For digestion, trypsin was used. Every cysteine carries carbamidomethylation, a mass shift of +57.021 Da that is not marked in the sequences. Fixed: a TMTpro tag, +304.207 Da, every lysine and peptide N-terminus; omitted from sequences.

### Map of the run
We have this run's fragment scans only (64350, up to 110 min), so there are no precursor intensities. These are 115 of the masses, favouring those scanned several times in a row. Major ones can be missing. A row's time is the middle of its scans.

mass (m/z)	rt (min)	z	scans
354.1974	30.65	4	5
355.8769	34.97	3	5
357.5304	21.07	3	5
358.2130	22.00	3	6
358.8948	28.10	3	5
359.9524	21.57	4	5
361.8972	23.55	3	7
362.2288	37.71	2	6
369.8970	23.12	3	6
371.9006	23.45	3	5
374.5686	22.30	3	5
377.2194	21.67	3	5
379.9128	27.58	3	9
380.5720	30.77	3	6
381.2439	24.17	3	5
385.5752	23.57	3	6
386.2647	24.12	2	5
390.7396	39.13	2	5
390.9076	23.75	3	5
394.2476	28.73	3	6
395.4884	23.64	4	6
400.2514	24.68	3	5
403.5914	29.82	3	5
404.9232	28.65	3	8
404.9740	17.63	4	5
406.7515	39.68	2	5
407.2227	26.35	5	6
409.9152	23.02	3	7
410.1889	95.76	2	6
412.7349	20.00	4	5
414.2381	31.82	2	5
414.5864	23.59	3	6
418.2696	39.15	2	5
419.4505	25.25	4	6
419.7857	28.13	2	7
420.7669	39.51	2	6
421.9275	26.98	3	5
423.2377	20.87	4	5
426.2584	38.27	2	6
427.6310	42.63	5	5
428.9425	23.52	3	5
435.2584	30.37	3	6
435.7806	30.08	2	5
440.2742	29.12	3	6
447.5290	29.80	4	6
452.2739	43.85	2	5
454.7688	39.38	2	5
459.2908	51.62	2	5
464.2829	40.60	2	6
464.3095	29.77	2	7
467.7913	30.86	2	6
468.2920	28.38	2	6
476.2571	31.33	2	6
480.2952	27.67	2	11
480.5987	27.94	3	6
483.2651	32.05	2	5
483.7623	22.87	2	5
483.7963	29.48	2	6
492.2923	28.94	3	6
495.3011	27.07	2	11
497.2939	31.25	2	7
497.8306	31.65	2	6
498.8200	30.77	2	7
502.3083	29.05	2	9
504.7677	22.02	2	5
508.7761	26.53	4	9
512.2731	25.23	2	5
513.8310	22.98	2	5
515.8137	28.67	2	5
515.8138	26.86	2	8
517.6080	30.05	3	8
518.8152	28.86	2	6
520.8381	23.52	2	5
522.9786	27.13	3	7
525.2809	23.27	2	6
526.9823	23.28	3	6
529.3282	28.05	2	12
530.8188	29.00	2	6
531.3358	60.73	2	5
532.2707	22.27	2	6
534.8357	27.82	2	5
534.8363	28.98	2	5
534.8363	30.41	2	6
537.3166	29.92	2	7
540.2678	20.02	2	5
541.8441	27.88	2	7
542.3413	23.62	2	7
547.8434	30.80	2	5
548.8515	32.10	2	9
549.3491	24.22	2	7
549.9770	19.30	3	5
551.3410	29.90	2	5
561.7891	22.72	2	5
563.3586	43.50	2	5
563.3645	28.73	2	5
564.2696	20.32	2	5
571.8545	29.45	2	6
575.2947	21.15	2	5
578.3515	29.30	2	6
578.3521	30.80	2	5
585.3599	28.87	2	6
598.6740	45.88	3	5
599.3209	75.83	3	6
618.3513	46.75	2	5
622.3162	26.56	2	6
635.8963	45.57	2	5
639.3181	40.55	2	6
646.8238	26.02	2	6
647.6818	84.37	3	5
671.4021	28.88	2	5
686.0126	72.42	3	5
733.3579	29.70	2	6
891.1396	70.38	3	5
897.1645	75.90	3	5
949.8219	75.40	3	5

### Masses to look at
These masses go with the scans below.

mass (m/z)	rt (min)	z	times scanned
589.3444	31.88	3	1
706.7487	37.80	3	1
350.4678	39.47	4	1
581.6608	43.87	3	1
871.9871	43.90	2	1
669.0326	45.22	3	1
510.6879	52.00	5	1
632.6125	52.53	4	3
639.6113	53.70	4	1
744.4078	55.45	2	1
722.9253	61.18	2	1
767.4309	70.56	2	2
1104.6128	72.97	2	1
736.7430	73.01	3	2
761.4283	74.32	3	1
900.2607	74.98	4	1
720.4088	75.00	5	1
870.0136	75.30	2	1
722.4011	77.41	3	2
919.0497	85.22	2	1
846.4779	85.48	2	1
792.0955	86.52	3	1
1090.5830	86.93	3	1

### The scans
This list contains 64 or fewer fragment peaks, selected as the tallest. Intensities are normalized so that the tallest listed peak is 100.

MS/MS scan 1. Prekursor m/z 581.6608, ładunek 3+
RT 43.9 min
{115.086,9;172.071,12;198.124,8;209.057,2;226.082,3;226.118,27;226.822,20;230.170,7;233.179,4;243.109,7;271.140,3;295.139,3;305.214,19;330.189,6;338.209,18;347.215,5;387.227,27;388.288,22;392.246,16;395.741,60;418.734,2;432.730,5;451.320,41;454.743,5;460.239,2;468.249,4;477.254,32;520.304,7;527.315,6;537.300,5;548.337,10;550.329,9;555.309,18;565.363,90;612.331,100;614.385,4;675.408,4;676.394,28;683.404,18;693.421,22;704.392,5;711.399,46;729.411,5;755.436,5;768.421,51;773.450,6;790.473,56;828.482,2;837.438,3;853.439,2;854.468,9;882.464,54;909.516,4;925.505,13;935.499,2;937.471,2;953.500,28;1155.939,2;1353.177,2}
Fragment assignments: y1 +K 451.320; y2 +N 565.363; y3 +Q 693.421; y3(2+) 347.215; y4 +P 790.473; y4(2+) 395.741; b1 +S 392.246; b2 +Y 555.309; b3 +G 612.331; b4 +V 711.399; b5 +G 768.421; b6 +N 882.464; b7 +A 953.500; y2-NH3 548.337; y3-H2O 675.408; y3-NH3 676.394; y4-NH3 773.450; y4-NH3(2+) 387.227; b2-H2O 537.300; b7-H2O 935.499; a2 527.315; a4 683.404; a6 854.468; a7 925.505; int GN 172.071; int PQ-CO 198.124; int PQ 226.118; int QN 243.109; int VGN 271.140; intact tag 305.214
Proposed peptides: {"SYGVGNAPQNK": 0.99}

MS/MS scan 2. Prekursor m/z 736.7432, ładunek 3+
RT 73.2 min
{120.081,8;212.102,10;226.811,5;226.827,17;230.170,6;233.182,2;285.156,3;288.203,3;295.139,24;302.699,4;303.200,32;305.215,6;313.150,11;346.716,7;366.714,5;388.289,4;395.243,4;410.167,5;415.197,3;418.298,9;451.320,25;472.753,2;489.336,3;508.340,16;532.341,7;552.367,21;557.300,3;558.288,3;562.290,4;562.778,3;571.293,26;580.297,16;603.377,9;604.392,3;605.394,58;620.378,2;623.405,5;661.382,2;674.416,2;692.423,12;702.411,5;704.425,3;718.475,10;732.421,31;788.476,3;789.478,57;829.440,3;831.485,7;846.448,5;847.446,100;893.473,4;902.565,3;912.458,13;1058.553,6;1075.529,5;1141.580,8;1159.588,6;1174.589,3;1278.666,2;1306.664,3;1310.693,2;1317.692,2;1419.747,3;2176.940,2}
Fragment assignments: y1 +K 451.320; y2 +G 508.340; y3 +P 605.394; y3(2+) 303.200; y4 +S 692.423; y4(2+) 346.716; y5 +P 789.478; y5(2+) 395.243; y6 +L 902.565; b1 +I 418.298; b2 +N 532.341; b3 +A 603.377; b4 +E 732.421; b5 +D 847.446; b8 +PNT 1159.588; b9 +F 1306.664; b10 +L 1419.747; y4-H2O 674.416; b5-H2O 829.440; b8-H2O 1141.580; a4 704.425; a9 1278.666; int PN 212.102; int PNT-H2O 295.139; int PNT 313.150; imm. F 120.081; intact tag 305.215
Proposed peptides: {"INAEDPNTFLPSPGK": 0.99}

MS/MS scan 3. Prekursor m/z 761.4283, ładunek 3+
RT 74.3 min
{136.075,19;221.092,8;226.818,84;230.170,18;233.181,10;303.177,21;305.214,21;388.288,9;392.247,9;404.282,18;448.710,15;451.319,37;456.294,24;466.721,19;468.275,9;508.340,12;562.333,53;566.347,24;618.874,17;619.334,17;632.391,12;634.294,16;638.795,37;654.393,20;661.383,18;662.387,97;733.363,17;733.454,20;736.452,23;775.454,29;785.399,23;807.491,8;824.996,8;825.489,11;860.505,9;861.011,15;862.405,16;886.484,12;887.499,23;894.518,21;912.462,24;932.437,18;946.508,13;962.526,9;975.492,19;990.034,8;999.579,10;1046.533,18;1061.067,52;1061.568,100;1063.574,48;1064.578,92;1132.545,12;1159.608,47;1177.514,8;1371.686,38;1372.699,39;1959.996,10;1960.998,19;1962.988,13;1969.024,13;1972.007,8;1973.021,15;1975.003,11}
Fragment assignments: y3 +AGR 303.177; y6 +AME 634.294; y7 +V 733.363; y8 +E 862.405; y9 +I 975.492; y10 +A 1046.533; y11 +L 1159.608; y13 +PD 1371.686; b1 +S 392.247; b3(2+) +SK 456.294; b5(2+) +PD 562.333; b6(2+) +L 618.874; b7(2+) +A 654.393; b9(2+) +IE 775.454; b10(2+) +V 824.996; b11(2+) +A 860.505; intact tag 305.214; b11(2+)+i 861.011; y13+i 1372.699
Proposed peptides: {"SSKPDLAIEVAMEAGR": 0.99}
Probable second peptide in the scan: YSTEM[Oxidation]MNVISAGLDK (3+, m/z 761.73): y1 451.319; y2 566.347; y4 736.452; b4 785.399; y5 807.491; y6 894.518; b5 932.437; b7 1177.514

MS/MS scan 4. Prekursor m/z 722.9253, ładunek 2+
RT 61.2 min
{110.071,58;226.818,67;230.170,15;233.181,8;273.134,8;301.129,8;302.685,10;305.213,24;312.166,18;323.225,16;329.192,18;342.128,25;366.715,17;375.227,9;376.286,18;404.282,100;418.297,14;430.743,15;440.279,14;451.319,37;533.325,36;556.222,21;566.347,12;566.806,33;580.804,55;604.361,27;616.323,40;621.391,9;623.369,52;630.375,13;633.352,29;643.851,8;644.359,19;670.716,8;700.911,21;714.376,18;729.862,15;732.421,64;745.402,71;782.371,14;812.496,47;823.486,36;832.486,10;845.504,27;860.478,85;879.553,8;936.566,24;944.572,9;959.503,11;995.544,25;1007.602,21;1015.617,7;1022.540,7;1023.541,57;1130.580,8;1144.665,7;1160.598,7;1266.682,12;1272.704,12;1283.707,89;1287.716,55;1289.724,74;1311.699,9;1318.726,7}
Fragment assignments: y3 +PGR 329.192; y8 812.496; b4 633.352; b5 +V 732.421; b6 +L 845.504; b7 +V 944.572; b8 +A 1015.617; y3-NH3 312.166; intact tag 305.213
Proposed peptides: {"GGVDVLVATPGR": 0.90}
Probable second peptide in the scan: LDAQQYHALTVGDK (3+, m/z 723.07): y1 451.319; b2 533.325; y2 566.347; b3 604.361; y3 623.369; y5 823.486; b5 860.478; y6 936.566; y7 1007.602; b6 1023.541; y8 1144.665; b7 1160.598

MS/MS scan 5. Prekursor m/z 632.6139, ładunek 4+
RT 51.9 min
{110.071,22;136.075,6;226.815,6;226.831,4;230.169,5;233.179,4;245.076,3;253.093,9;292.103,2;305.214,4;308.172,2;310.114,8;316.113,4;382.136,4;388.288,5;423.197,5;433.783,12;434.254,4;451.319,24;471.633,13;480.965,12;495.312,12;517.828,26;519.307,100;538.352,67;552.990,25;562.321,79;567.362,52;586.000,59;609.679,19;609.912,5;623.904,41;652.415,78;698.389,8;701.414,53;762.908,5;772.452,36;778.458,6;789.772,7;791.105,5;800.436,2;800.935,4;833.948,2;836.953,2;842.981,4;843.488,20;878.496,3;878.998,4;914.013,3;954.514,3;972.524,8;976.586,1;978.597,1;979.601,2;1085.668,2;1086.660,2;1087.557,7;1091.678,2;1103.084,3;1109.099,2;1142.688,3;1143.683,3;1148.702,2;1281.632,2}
Fragment assignments: y1 +K 451.319; y2 +S 538.352; y3 +Y 701.414; y4 +A 772.452; y5 +A 843.488; y6 +E 972.524; y7 +D 1087.557; y9 +GH 1281.632; b1 +E 434.254; b2(2+) +K 433.783; b4(2+) +PA 517.828; b5(2+) +V 567.362; b6(2+) +L 623.904; b7(2+) +G 652.415; b8(3+) +H 480.965; b9(2+) +D 778.458; b9(3+) 519.307; b10(2+) +E 842.981; b10(3+) 562.321; b11(2+) +A 878.496; b11(3+) 586.000; b12(2+) +A 914.013; b12(3+) 609.679; y6-H2O 954.514; int DE 245.076; int HD 253.093; int LGH 308.172; int GHD 310.114; int DEA 316.113; int HDE 382.136; int LGHD 423.197; imm. H 110.071; imm. Y 136.075; intact tag 305.214; b11(2+)+i 878.998
Proposed peptides: {"EKPAVLGHDEAAYSK": 0.99}

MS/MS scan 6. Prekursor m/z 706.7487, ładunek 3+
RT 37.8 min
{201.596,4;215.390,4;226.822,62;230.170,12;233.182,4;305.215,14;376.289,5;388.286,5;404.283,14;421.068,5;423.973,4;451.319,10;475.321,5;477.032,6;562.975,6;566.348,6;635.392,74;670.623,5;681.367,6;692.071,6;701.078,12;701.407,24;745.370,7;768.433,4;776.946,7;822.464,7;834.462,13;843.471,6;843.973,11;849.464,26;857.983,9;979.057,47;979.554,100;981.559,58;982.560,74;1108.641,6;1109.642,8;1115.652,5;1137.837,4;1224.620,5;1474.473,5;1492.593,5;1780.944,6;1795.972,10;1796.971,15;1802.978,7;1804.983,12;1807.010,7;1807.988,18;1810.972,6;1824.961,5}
Fragment assignments: y1 +K 451.319; y2 +D 566.348; y3 +D 681.367; y5(2+) +KR 635.392; y9(2+) 822.464; y10(2+) +A 857.983; b1 +V 404.283; b2 +A 475.321; b6 849.464; b9(2+) +KRD 776.946; b10(2+) +D 834.462; b9-NH3(2+) 768.433; a1 376.289; p-NH3(3+) 701.078; intact tag 305.215; p-NH3(3+)+i 701.407
Proposed peptides: {"VAGTTDKRDDK": 0.99}

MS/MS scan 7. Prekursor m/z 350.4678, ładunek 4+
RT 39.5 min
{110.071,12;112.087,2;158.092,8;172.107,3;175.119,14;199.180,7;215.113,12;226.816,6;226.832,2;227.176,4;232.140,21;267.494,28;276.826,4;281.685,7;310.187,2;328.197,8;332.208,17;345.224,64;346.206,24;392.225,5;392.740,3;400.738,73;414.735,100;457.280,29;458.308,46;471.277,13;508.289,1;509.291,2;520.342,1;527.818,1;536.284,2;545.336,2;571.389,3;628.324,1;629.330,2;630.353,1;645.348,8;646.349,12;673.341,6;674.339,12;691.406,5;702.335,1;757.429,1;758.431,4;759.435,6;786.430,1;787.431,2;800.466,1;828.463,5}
Fragment assignments: y1 +R 175.119; y2 +G 232.140; y3 +L 345.224; y4 +L 458.308; y5 +I 571.389; b2(2+) +TR 281.685; b3 +E 691.406; b3(2+) 346.206; b4 +H 828.463; b4(2+) 414.735; b4(3+) 276.826; b5(2+) +I 471.277; b6(2+) +L 527.818; y1-NH3 158.092; y2-NH3 215.113; y3-NH3 328.197; b2-NH3 545.336; a4 800.466; int IL-CO 199.180; int IL 227.176; imm. H 110.071; imm. R-NH3 112.087
Proposed peptides: {"TREHILLGR": 0.99}

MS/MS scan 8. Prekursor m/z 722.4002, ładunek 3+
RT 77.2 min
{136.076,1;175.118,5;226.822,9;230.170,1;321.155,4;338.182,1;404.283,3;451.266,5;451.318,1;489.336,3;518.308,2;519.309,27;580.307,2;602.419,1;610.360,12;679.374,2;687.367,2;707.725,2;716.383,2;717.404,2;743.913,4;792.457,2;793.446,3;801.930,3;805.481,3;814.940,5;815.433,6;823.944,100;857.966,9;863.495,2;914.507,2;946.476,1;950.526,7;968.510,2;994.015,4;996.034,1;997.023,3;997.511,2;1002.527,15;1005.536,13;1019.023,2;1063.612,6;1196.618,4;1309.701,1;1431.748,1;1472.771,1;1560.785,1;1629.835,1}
Fragment assignments: y1 +R 175.118; y2 +Y 338.182; y3 +I 451.266; y4 +E 580.307; y5 +V 679.374; y6 +L 792.457; y7 +A 863.495; y8 +S 950.526; y9 +L 1063.612; y10(2+) +R 610.360; y14(2+) 823.944; b1 +V 404.283; b2 +D 519.309; b4 +PT 717.404; b6 +ND 946.476; b10(2+) 687.367; b11(2+) +L 743.913; b12(2+) +V 793.446; b13(2+) +E 857.966; b14(2+) +I 914.507; b15(2+) +Y 996.034; y2-NH3 321.155; y12-NH3 1431.748; y14-H2O(2+) 814.940; y14-NH3(2+) 815.433; imm. Y 136.076
Proposed peptides: {"VDPTNDRLSALVEIYR": 0.99}

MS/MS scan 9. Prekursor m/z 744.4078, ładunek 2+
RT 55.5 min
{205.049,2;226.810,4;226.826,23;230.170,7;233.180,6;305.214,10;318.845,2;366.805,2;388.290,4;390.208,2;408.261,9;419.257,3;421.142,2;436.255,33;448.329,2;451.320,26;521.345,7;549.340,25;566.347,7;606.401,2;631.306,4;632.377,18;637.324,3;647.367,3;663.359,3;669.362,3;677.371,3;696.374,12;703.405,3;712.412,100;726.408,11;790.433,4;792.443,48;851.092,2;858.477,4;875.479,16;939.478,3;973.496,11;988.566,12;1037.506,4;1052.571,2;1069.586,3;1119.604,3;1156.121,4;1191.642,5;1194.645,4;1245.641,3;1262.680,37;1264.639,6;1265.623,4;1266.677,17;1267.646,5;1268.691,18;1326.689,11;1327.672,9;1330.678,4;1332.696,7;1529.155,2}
Fragment assignments: y1 +K 451.320; y2 +D 566.347; y4 +PE 792.443; y5 +M[Oxidation] 939.478; y6 +L 1052.571; b1 +M 436.255; b2 +L 549.340; b3 +M[Oxidation] 696.374; b6 +PED 1037.506; y5-CH4SO 875.479; y6-CH4SO 988.566; b3-CH4SO 632.377; b5-CH4SO 858.477; b6-CH4SO 973.496; a1 408.261; a2 521.345; p-CH4SO(2+) 712.412; intact tag 305.214
Proposed peptides: {"MLM[Oxidation]PEDK": 0.98}

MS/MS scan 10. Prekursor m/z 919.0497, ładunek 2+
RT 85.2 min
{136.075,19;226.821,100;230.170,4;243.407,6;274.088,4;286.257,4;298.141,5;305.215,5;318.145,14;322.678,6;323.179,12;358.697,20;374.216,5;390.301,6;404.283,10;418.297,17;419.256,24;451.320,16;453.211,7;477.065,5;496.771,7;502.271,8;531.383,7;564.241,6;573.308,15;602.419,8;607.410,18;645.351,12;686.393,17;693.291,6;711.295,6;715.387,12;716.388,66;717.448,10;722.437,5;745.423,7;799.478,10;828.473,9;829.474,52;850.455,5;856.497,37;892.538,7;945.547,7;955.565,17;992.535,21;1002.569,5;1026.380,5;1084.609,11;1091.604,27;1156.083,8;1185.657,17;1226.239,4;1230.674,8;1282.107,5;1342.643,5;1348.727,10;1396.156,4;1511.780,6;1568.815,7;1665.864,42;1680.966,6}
Fragment assignments: y1 +K 451.320; y3 +GV 607.410; y4 +D 722.437; y6 +GL 892.538; b1 +L 418.297; b2 +L 531.383; b3 +A 602.419; b4 +D 717.448; b6 +VE 945.547; b7 +G 1002.569; b9 +LD 1230.674; y10-NH3(2+) 645.351; a1 390.301; intact tag 305.215
Proposed peptides: {"LLADVEGLDGVK": 0.99}
Probable second peptide in the scan: NPEAIYVPGYYTEVGLIAQQAR (3+, m/z 919.49): y3 374.216; y4 502.271; y5 573.308; y6 686.393; b4 716.388; y7 799.478; b5 829.474; y8 856.497; y9 955.565; b6 992.535; y10 1084.609; b7 1091.604; y11 1185.657; y12 1348.727; y13 1511.780; y14 1568.815; y15 1665.864

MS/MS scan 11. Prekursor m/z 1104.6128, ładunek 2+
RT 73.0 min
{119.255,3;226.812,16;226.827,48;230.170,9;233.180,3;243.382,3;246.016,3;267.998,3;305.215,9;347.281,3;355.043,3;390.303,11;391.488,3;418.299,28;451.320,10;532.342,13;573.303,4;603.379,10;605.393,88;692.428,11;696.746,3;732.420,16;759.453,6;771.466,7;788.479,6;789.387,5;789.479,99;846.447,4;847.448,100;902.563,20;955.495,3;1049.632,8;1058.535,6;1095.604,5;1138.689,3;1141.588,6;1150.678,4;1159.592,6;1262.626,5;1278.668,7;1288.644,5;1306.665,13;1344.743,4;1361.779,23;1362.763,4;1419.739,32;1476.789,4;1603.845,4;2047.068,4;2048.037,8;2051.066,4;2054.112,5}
The same neutral mass as scan 2, at another charge and at about the same time. Shared peaks include scan 2's b8, b9, b10, y1, y3, y4, y5 and y6.
Fragment assignments: y1 +K 451.320; y3 +PG 605.393; y4 +S 692.428; y5 +P 789.479; y6 +L 902.563; y7 +F 1049.632; y8 +T 1150.678; y10 +PN 1361.779; y11 +D 1476.789; b1 +I 418.299; b2 +N 532.342; b3 +A 603.379; b4 +E 732.420; b5 +D 847.448; b7 +PN 1058.535; b8 +T 1159.592; b9 +F 1306.665; b10 +L 1419.739; y5-H2O 771.466; y10-NH3 1344.743; b8-H2O 1141.588; b9-H2O 1288.644; a1 390.303; a9 1278.668; p-H2O(2+) 1095.604; int PNTFL 573.303; intact tag 305.215
Proposed peptides: {"INAEDPNTFLPSPGK": 0.99}

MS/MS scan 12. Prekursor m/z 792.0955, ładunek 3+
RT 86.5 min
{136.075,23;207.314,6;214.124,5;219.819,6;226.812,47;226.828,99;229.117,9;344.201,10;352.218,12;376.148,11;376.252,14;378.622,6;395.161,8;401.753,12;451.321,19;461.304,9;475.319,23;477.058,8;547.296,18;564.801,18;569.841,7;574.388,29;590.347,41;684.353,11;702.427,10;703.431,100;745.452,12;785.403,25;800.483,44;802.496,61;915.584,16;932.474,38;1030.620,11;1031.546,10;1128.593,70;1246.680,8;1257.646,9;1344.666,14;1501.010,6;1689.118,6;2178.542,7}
Fragment assignments: y4 547.296; y5 +H 684.353; y6 +T 785.403; y7 +F 932.474; y8 +V 1031.546; y9 +P 1128.593; y9(2+) 564.801; y10 +E 1257.646; y11 +S 1344.666; b1 +A 376.252; b2 +V 475.319; b3 +V 574.388; b4 +E 703.431; b5 +V 802.496; b6 +L 915.584; b7 +D 1030.620; b9 +SE 1246.680; int VE 229.117
Proposed peptides: {"AVVEVLDSEPVFTHSVWR": 0.99}

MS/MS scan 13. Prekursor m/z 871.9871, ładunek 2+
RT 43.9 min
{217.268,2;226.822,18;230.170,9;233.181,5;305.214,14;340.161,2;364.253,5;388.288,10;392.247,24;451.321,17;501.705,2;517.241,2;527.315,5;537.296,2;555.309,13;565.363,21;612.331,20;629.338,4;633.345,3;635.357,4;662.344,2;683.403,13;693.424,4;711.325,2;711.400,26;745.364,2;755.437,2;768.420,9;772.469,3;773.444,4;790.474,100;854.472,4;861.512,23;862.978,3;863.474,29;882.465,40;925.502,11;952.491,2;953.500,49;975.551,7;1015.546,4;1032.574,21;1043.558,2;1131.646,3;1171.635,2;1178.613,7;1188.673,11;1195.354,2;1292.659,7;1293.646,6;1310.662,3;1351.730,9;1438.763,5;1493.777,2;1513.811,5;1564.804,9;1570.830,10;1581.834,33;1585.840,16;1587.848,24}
Same neutral mass as scan 1, in a different charge state and at about the same time. The peaks in common include that scan's b4, b5, b6, b7, y1, y2, y3 and y4.
Fragment assignments: y1 +K 451.321; y2 +N 565.363; y3 +Q 693.424; y4 +P 790.474; y5 +A 861.512; y6 +N 975.551; y7 +G 1032.574; y8 +V 1131.646; y9 +G 1188.673; y10 +Y 1351.730; b1 +S 392.247; b2 +Y 555.309; b3 +G 612.331; b4 +V 711.400; b5 +G 768.420; b6 +N 882.465; b7 +A 953.500; b9 +PQ 1178.613; b10 +N 1292.659; y4-H2O 772.469; y4-NH3 773.444; y7-NH3 1015.546; y9-NH3 1171.635; b2-H2O 537.296; a1 364.253; a2 527.315; a4 683.403; a6 854.472; a7 925.502; p-H2O(2+) 862.978; p-NH3(2+) 863.474; int PQN 340.161; intact tag 305.214
Proposed peptides: {"SYGVGNAPQNK": 0.99}

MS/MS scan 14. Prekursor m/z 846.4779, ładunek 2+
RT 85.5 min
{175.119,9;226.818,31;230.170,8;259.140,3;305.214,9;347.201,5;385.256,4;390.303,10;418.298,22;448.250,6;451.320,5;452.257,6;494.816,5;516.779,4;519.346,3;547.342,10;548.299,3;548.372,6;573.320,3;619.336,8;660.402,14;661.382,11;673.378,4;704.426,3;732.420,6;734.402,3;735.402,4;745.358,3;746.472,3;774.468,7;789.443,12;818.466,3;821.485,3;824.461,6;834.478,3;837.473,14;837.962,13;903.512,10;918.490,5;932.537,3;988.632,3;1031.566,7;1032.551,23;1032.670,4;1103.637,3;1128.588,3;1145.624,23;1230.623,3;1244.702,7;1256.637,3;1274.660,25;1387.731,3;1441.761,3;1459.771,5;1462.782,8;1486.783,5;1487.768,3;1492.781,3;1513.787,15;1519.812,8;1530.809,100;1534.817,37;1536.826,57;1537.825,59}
Fragment assignments: y1 +R 175.119; y3 +AT 347.201; y4 +T 448.250; y6 +LV 660.402; y7 +E 789.443; y8 +E 918.490; y9 +L 1031.566; y10(2+) +N 573.320; y11 +E 1274.660; b1 +I 418.298; b2 +E 547.342; b3 +N 661.382; b4 +L 774.468; b5 +E 903.512; b6 +E 1032.551; b7 +L 1145.624; b8 +V 1244.702; y2-NH3 259.140; y10-NH3 1128.588; y11-H2O 1256.637; a1 390.303; a2 519.346; a4 746.472; p-H2O(2+) 837.473; p-NH3(2+) 837.962; intact tag 305.214
Proposed peptides: {"IENLEELVTATR": 0.99}

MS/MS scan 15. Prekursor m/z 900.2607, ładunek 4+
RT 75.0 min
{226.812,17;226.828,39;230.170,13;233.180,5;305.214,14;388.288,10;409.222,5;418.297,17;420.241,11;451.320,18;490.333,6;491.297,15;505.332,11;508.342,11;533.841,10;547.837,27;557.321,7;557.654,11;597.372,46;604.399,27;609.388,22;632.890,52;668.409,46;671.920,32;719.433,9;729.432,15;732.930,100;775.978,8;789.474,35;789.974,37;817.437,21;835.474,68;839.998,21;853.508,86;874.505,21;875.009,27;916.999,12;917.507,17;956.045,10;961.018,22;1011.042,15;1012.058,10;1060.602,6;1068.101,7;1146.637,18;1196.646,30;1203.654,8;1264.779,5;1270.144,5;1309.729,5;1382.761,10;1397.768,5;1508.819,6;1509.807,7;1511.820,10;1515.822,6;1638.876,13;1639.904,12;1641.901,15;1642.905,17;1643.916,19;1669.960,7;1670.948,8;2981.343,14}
Fragment assignments: y1 +K 451.320; y2 +G 508.342; y3 +T 609.388; y5 +PF 853.508; y7(2+) +GK 671.920; y8(2+) +D 729.432; y10(2+) +PD 835.474; y10(3+) 557.321; y11(2+) +Y 916.999; y13(2+) +TS 1011.042; b1 +D 420.241; b3(2+) +KE 491.297; b4(2+) +L 547.837; b5(2+) +V 597.372; b6 +A 1264.779; b6(2+) 632.890; b7(2+) +A 668.409; b8(2+) +E 732.930; b9(2+) +I 789.474; b10(2+) +T 839.998; y2-H2O 490.333; b11-H2O(2+) 874.505; b11-NH3(2+) 875.009; b12-H2O(2+) 956.045; int PDDGK 817.437; intact tag 305.214; y10(3+)+i 557.654; b9(2+)+i 789.974; y11(2+)+i 917.507
Proposed peptides: {"DKELVAAEITSYPDDGKPFTGK": 0.99}

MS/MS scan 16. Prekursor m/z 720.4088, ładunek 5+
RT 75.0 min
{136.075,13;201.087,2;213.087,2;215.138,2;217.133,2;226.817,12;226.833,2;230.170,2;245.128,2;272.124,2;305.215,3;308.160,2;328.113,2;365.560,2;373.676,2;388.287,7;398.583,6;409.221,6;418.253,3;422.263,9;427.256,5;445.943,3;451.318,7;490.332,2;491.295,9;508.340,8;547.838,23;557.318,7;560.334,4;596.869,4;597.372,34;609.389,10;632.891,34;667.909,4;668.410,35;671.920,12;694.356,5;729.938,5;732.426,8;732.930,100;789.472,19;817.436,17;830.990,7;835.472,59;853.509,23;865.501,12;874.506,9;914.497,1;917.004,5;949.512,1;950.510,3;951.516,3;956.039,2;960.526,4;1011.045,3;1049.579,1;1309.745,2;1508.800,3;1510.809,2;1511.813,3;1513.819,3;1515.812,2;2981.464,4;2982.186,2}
The same neutral mass as scan 15, in a different charge state and at about the same time. Recurring here: scan 15's y2, y3, y5, y7(2+), y10(2+), y10(3+), y11(2+) and y13(2+).
Fragment assignments: y1 +K 451.318; y2 +G 508.340; y3 +T 609.389; y5 +PF 853.509; y5(2+) 427.256; y7(2+) +GK 671.920; y10(2+) +PDD 835.472; y10(3+) 557.318; y11(2+) +Y 917.004; y12(2+) +S 960.526; y13(2+) +T 1011.045; b3(2+) +DKE 491.295; b4(2+) +L 547.838; b5(2+) +V 597.372; b6(2+) +A 632.891; b7(2+) +A 668.410; b8(2+) +E 732.930; b9(2+) +I 789.472; y2-H2O 490.332; y5-H2O(2+) 418.253; y12-H2O(2+) 951.516; b10-H2O(2+) 830.990; b11-H2O(2+) 874.506; b12-H2O(2+) 956.039; int AE 201.087; int PD 213.087; int IT 215.138; int PF-CO 217.133; int PF 245.128; int AAE 272.124; int PDD 328.113; int PDDGK 817.436; imm. Y 136.075; intact tag 305.215
Proposed peptides: {"DKELVAAEITSYPDDGKPFTGK": 0.99}

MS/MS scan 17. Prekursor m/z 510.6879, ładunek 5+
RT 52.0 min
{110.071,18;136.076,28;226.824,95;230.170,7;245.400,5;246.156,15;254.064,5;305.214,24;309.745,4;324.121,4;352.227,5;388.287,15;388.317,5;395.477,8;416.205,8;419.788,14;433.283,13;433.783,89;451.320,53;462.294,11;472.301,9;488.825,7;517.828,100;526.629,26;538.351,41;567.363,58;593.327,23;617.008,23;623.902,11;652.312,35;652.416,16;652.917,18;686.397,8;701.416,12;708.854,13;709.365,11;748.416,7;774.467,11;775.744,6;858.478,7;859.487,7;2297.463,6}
Against scan 5, this peptide measures about 21.98 Da heavier. Recurring here: that scan's b2(2+), b4(2+), b5(2+), b6(2+), b7(2+), y1, y2 and y3. Moved by the same mass, divided by the ion's charge: scan 5's b9(3+) to 526.629, b11(3+) to 593.327, b12(3+) to 617.008.
Fragment assignments: y1 +K 451.320; y2 +S 538.351; y3 +Y 701.416; y8(3+) 416.205; y9(2+) +G 652.312; y10(2+) +L 708.854; b2(2+) +EK 433.783; b4(2+) +PA 517.828; b5(2+) +V 567.363; b6(2+) +L 623.902; b7(2+) +G 652.416; b9(3+) +HD[Cation:Na] 526.629; b11(3+) +EA 593.327; b12(3+) +A 617.008; imm. H 110.071; imm. Y 136.076; intact tag 305.214; b7(2+)+i 652.917
Proposed peptides: {"EKPAVLGHDEAAYSK with a sodium ion in place of a proton (+21.982 Da); the site is not settled": 0.90}

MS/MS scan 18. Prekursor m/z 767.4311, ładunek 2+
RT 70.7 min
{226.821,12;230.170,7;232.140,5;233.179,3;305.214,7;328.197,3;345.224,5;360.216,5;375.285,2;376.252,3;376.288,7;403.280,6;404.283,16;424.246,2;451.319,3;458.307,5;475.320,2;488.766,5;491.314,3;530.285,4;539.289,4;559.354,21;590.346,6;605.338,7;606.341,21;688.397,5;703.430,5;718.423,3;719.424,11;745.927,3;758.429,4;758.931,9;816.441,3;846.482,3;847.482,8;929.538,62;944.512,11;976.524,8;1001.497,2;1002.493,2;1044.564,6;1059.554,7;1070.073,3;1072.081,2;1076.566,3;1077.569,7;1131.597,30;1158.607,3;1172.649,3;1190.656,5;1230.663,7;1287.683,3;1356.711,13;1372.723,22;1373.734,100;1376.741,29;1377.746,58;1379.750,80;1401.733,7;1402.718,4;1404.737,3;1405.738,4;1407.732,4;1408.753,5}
Fragment assignments: y9 944.512; y10 +D 1059.554; y11 +V 1158.607; b1 +A 376.252; b2 +V 475.320; b3 +D 590.346; b4 +L 703.430; p-H2O(2+) 758.429; p-NH3(2+) 758.931; intact tag 305.214
Proposed peptides: {"AVDLISNVAGDR": 0.90}
Probable second peptide in the scan: VSDLQETLIGR (2+, m/z 767.94): y2 232.140; y3 345.224; y4 458.307; b2 491.314; y5 559.354; b3 606.341; y6 688.397; b4 719.424; b5 847.482; y8 929.538; b6 976.524; y9 1044.564; b7 1077.569; y10 1131.597; b8 1190.656

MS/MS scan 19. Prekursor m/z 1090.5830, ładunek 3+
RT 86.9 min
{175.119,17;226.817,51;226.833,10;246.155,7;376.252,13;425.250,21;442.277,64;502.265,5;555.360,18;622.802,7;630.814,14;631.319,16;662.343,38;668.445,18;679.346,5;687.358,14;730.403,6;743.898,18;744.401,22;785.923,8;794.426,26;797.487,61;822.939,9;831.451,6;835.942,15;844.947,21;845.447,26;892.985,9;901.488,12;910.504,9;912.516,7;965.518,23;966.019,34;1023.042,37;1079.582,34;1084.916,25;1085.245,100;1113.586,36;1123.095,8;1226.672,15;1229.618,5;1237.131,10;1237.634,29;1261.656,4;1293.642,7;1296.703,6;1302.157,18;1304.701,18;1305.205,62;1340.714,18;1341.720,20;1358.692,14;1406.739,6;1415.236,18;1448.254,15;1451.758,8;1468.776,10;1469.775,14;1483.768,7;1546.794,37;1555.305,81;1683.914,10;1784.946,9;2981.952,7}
Fragment assignments: y1 +R 175.119; y2 +A 246.155; y4 +PV 442.277; y5 +L 555.360; y6 +L 668.445; y7 +E 797.487; y8 +D 912.516; y10 +SN 1113.586; y11 +L 1226.672; y12 +N 1340.714; y13 +Q 1468.776; y23(2+) 1304.701; b1 +A 376.252; b4 +GND 662.343; b7(2+) +ANR 502.265; b9(2+) +QE 630.814; b10(2+) +L 687.358; b11(2+) +L 743.898; b12(2+) +T 794.426; b13(2+) +T 844.947; b14(2+) +L 901.488; b15(2+) +Q 965.518; b20(2+) 1237.131; y4-NH3 425.250; y13-NH3 1451.758; b11-NH3 1469.775; b13-H2O(2+) 835.942; b14-NH3 1784.946; p-NH3(3+) 1084.916; b9(2+)+i 631.319; b11(2+)+i 744.401; b13(2+)+i 845.447; b15(2+)+i 966.019; y12+i 1341.720
Proposed peptides: {"AGNDANRQELLTTLQNLSNDELLPVAR": 0.99}

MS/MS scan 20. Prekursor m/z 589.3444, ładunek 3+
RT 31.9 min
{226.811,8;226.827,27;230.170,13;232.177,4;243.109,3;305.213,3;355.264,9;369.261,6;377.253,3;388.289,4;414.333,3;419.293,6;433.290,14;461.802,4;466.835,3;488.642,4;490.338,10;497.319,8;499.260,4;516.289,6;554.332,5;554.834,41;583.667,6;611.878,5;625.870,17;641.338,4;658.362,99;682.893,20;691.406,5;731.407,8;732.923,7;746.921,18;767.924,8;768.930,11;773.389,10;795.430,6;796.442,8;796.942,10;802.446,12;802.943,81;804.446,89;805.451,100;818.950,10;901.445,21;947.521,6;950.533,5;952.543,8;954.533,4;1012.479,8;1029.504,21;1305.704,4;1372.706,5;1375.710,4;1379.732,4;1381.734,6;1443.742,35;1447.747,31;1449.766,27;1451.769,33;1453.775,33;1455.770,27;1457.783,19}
Fragment assignments: y4 516.289; y6 +AA 658.362; y7 +D 773.389; y9 +GA 901.445; y10 +Q 1029.504; b1(2+) +K 369.261; b2(2+) +Q 433.290; b3(2+) +G 461.802; b4(2+) +A 497.319; b5(2+) +D 554.834; b7(2+) +AA 625.870; b8(2+) +N 682.893; b9(2+) +Q 746.921; y4-NH3 499.260; y6-NH3 641.338; y10-NH3 1012.479; p-NH3(3+) 583.667; intact tag 305.213
Proposed peptides: {"KQGADAANQVR": 0.99}

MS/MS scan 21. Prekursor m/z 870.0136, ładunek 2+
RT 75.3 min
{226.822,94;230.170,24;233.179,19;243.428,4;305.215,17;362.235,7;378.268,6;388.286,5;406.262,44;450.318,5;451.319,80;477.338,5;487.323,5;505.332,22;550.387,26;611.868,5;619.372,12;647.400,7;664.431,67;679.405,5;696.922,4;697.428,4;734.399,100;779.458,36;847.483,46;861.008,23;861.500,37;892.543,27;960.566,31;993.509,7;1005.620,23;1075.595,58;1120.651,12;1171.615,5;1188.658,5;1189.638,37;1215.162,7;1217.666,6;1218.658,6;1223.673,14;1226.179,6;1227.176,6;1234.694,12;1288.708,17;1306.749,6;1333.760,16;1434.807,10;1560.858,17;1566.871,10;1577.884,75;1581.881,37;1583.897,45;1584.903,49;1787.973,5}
Fragment assignments: y1 +K 451.319; y2 +V 550.387; y3 +N 664.431; y4 +D 779.458; y5 +L 892.543; y6 +I 1005.620; y7 +D 1120.651; y8 +N 1234.694; y9 +V 1333.760; b1 +T 406.262; b2 +V 505.332; b3 +N 619.372; b4 +D 734.399; b5 +I 847.483; b6 +L 960.566; b7 +D 1075.595; b8 +N 1189.638; b9 +V 1288.708; y3-NH3 647.400; y8-NH3 1217.666; b2-H2O 487.323; a1 378.268; a2 477.338; p-H2O(2+) 861.008; p-NH3(2+) 861.500; intact tag 305.215
Proposed peptides: {"TVNDILDNVK": 0.99}

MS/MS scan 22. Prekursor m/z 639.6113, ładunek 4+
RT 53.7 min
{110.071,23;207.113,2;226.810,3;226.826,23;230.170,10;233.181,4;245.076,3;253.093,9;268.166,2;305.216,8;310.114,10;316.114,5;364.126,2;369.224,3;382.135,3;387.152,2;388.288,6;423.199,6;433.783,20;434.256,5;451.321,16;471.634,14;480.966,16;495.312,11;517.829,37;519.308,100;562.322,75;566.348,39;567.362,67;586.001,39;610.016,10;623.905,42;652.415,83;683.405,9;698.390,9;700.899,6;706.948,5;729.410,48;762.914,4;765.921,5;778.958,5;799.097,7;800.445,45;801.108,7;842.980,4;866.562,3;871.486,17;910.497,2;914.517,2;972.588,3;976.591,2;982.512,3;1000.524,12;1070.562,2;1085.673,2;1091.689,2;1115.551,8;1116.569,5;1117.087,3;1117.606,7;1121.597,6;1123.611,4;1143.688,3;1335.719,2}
Against scan 5, the neutral mass is about 27.99 Da heavier. Recurring here: that scan's b6(2+), b7(2+), b8(3+), b9(3+), b10(2+), b10(3+), b11(3+) and y1. Moved by the same mass: scan 5's y2 to 566.348, y3 to 729.410, y4 to 800.445, y5 to 871.486, y6 to 1000.524.
Fragment assignments: y1 +K 451.321; y2 +S[Formyl] 566.348; y3 +Y 729.410; y4 +A 800.445; y5 +A 871.486; y6 +E 1000.524; y7 +D 1115.551; b1 +E 434.256; b2 +K 866.562; b2(2+) 433.783; b4(2+) +PA 517.829; b5(2+) +V 567.362; b6(2+) +L 623.905; b7(2+) +G 652.415; b8(3+) +H 480.966; b9(3+) +D 519.308; b10(2+) +E 842.980; b10(3+) 562.322; b11(3+) +A 586.001; y6-H2O 982.512; int DE 245.076; int HD 253.093; int PAV 268.166; int GHD 310.114; int DEA 316.114; int HDE-H2O 364.126; int HDE 382.135; int DEAA 387.152; int LGHD 423.199; imm. H 110.071; intact tag 305.216
Proposed peptides: {"EKPAVLGHDEAAYS[Formyl]K": 0.90}

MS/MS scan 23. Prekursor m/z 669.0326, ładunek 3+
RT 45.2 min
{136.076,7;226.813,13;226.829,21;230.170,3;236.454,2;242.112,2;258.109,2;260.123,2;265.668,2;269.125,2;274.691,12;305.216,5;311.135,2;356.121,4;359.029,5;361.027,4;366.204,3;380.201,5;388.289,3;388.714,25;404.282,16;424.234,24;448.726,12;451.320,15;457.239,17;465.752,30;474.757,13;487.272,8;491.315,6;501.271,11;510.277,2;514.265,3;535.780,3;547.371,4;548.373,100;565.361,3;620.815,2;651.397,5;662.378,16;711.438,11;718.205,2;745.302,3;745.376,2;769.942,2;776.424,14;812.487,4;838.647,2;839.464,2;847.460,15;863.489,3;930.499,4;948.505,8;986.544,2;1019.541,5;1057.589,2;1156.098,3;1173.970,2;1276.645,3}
Fragment assignments: y1 +K 451.320; y2 +P 548.373; y2(2+) 274.691; y3 +Y 711.438; y4 +T 812.487; y6 +SS 986.544; y7 +A 1057.589; b1 +V 404.282; b2 +S 491.315; b4 +GN 662.378; b5 +N 776.424; b6 +A 847.460; b7 +T 948.505; b8 +A 1019.541; b7-H2O 930.499; b11-H2O 1276.645; int TAS-H2O 242.112; int TAS 260.123; imm. Y 136.076; intact tag 305.216
Proposed peptides: {"VSGNNATASSTYPK": 0.99}

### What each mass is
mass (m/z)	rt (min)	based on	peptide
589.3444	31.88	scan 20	KQGADAANQVR
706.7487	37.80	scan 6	VAGTTDKRDDK
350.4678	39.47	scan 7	TREHILLGR
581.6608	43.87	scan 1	SYGVGNAPQNK
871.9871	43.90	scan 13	SYGVGNAPQNK
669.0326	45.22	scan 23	VSGNNATASSTYPK
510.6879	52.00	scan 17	EKPAVLGHDEAAYSK with a sodium ion in place of a proton (+21.982 Da) (unlocalised)
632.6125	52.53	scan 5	EKPAVLGHDEAAYSK
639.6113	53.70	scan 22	EKPAVLGHDEAAYS[Formyl]K
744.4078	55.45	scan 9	MLM[Oxidation]PEDK
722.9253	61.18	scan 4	GGVDVLVATPGR
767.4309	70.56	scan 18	AVDLISNVAGDR
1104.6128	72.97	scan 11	INAEDPNTFLPSPGK
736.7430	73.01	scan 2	INAEDPNTFLPSPGK
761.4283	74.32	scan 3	SSKPDLAIEVAMEAGR
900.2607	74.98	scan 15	DKELVAAEITSYPDDGKPFTGK
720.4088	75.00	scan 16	DKELVAAEITSYPDDGKPFTGK
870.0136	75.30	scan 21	TVNDILDNVK
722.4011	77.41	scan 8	VDPTNDRLSALVEIYR
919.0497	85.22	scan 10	LLADVEGLDGVK
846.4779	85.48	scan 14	IENLEELVTATR
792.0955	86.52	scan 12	AVVEVLDSEPVFTHSVWR
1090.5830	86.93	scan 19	AGNDANRQELLTTLQNLSNDELLPVAR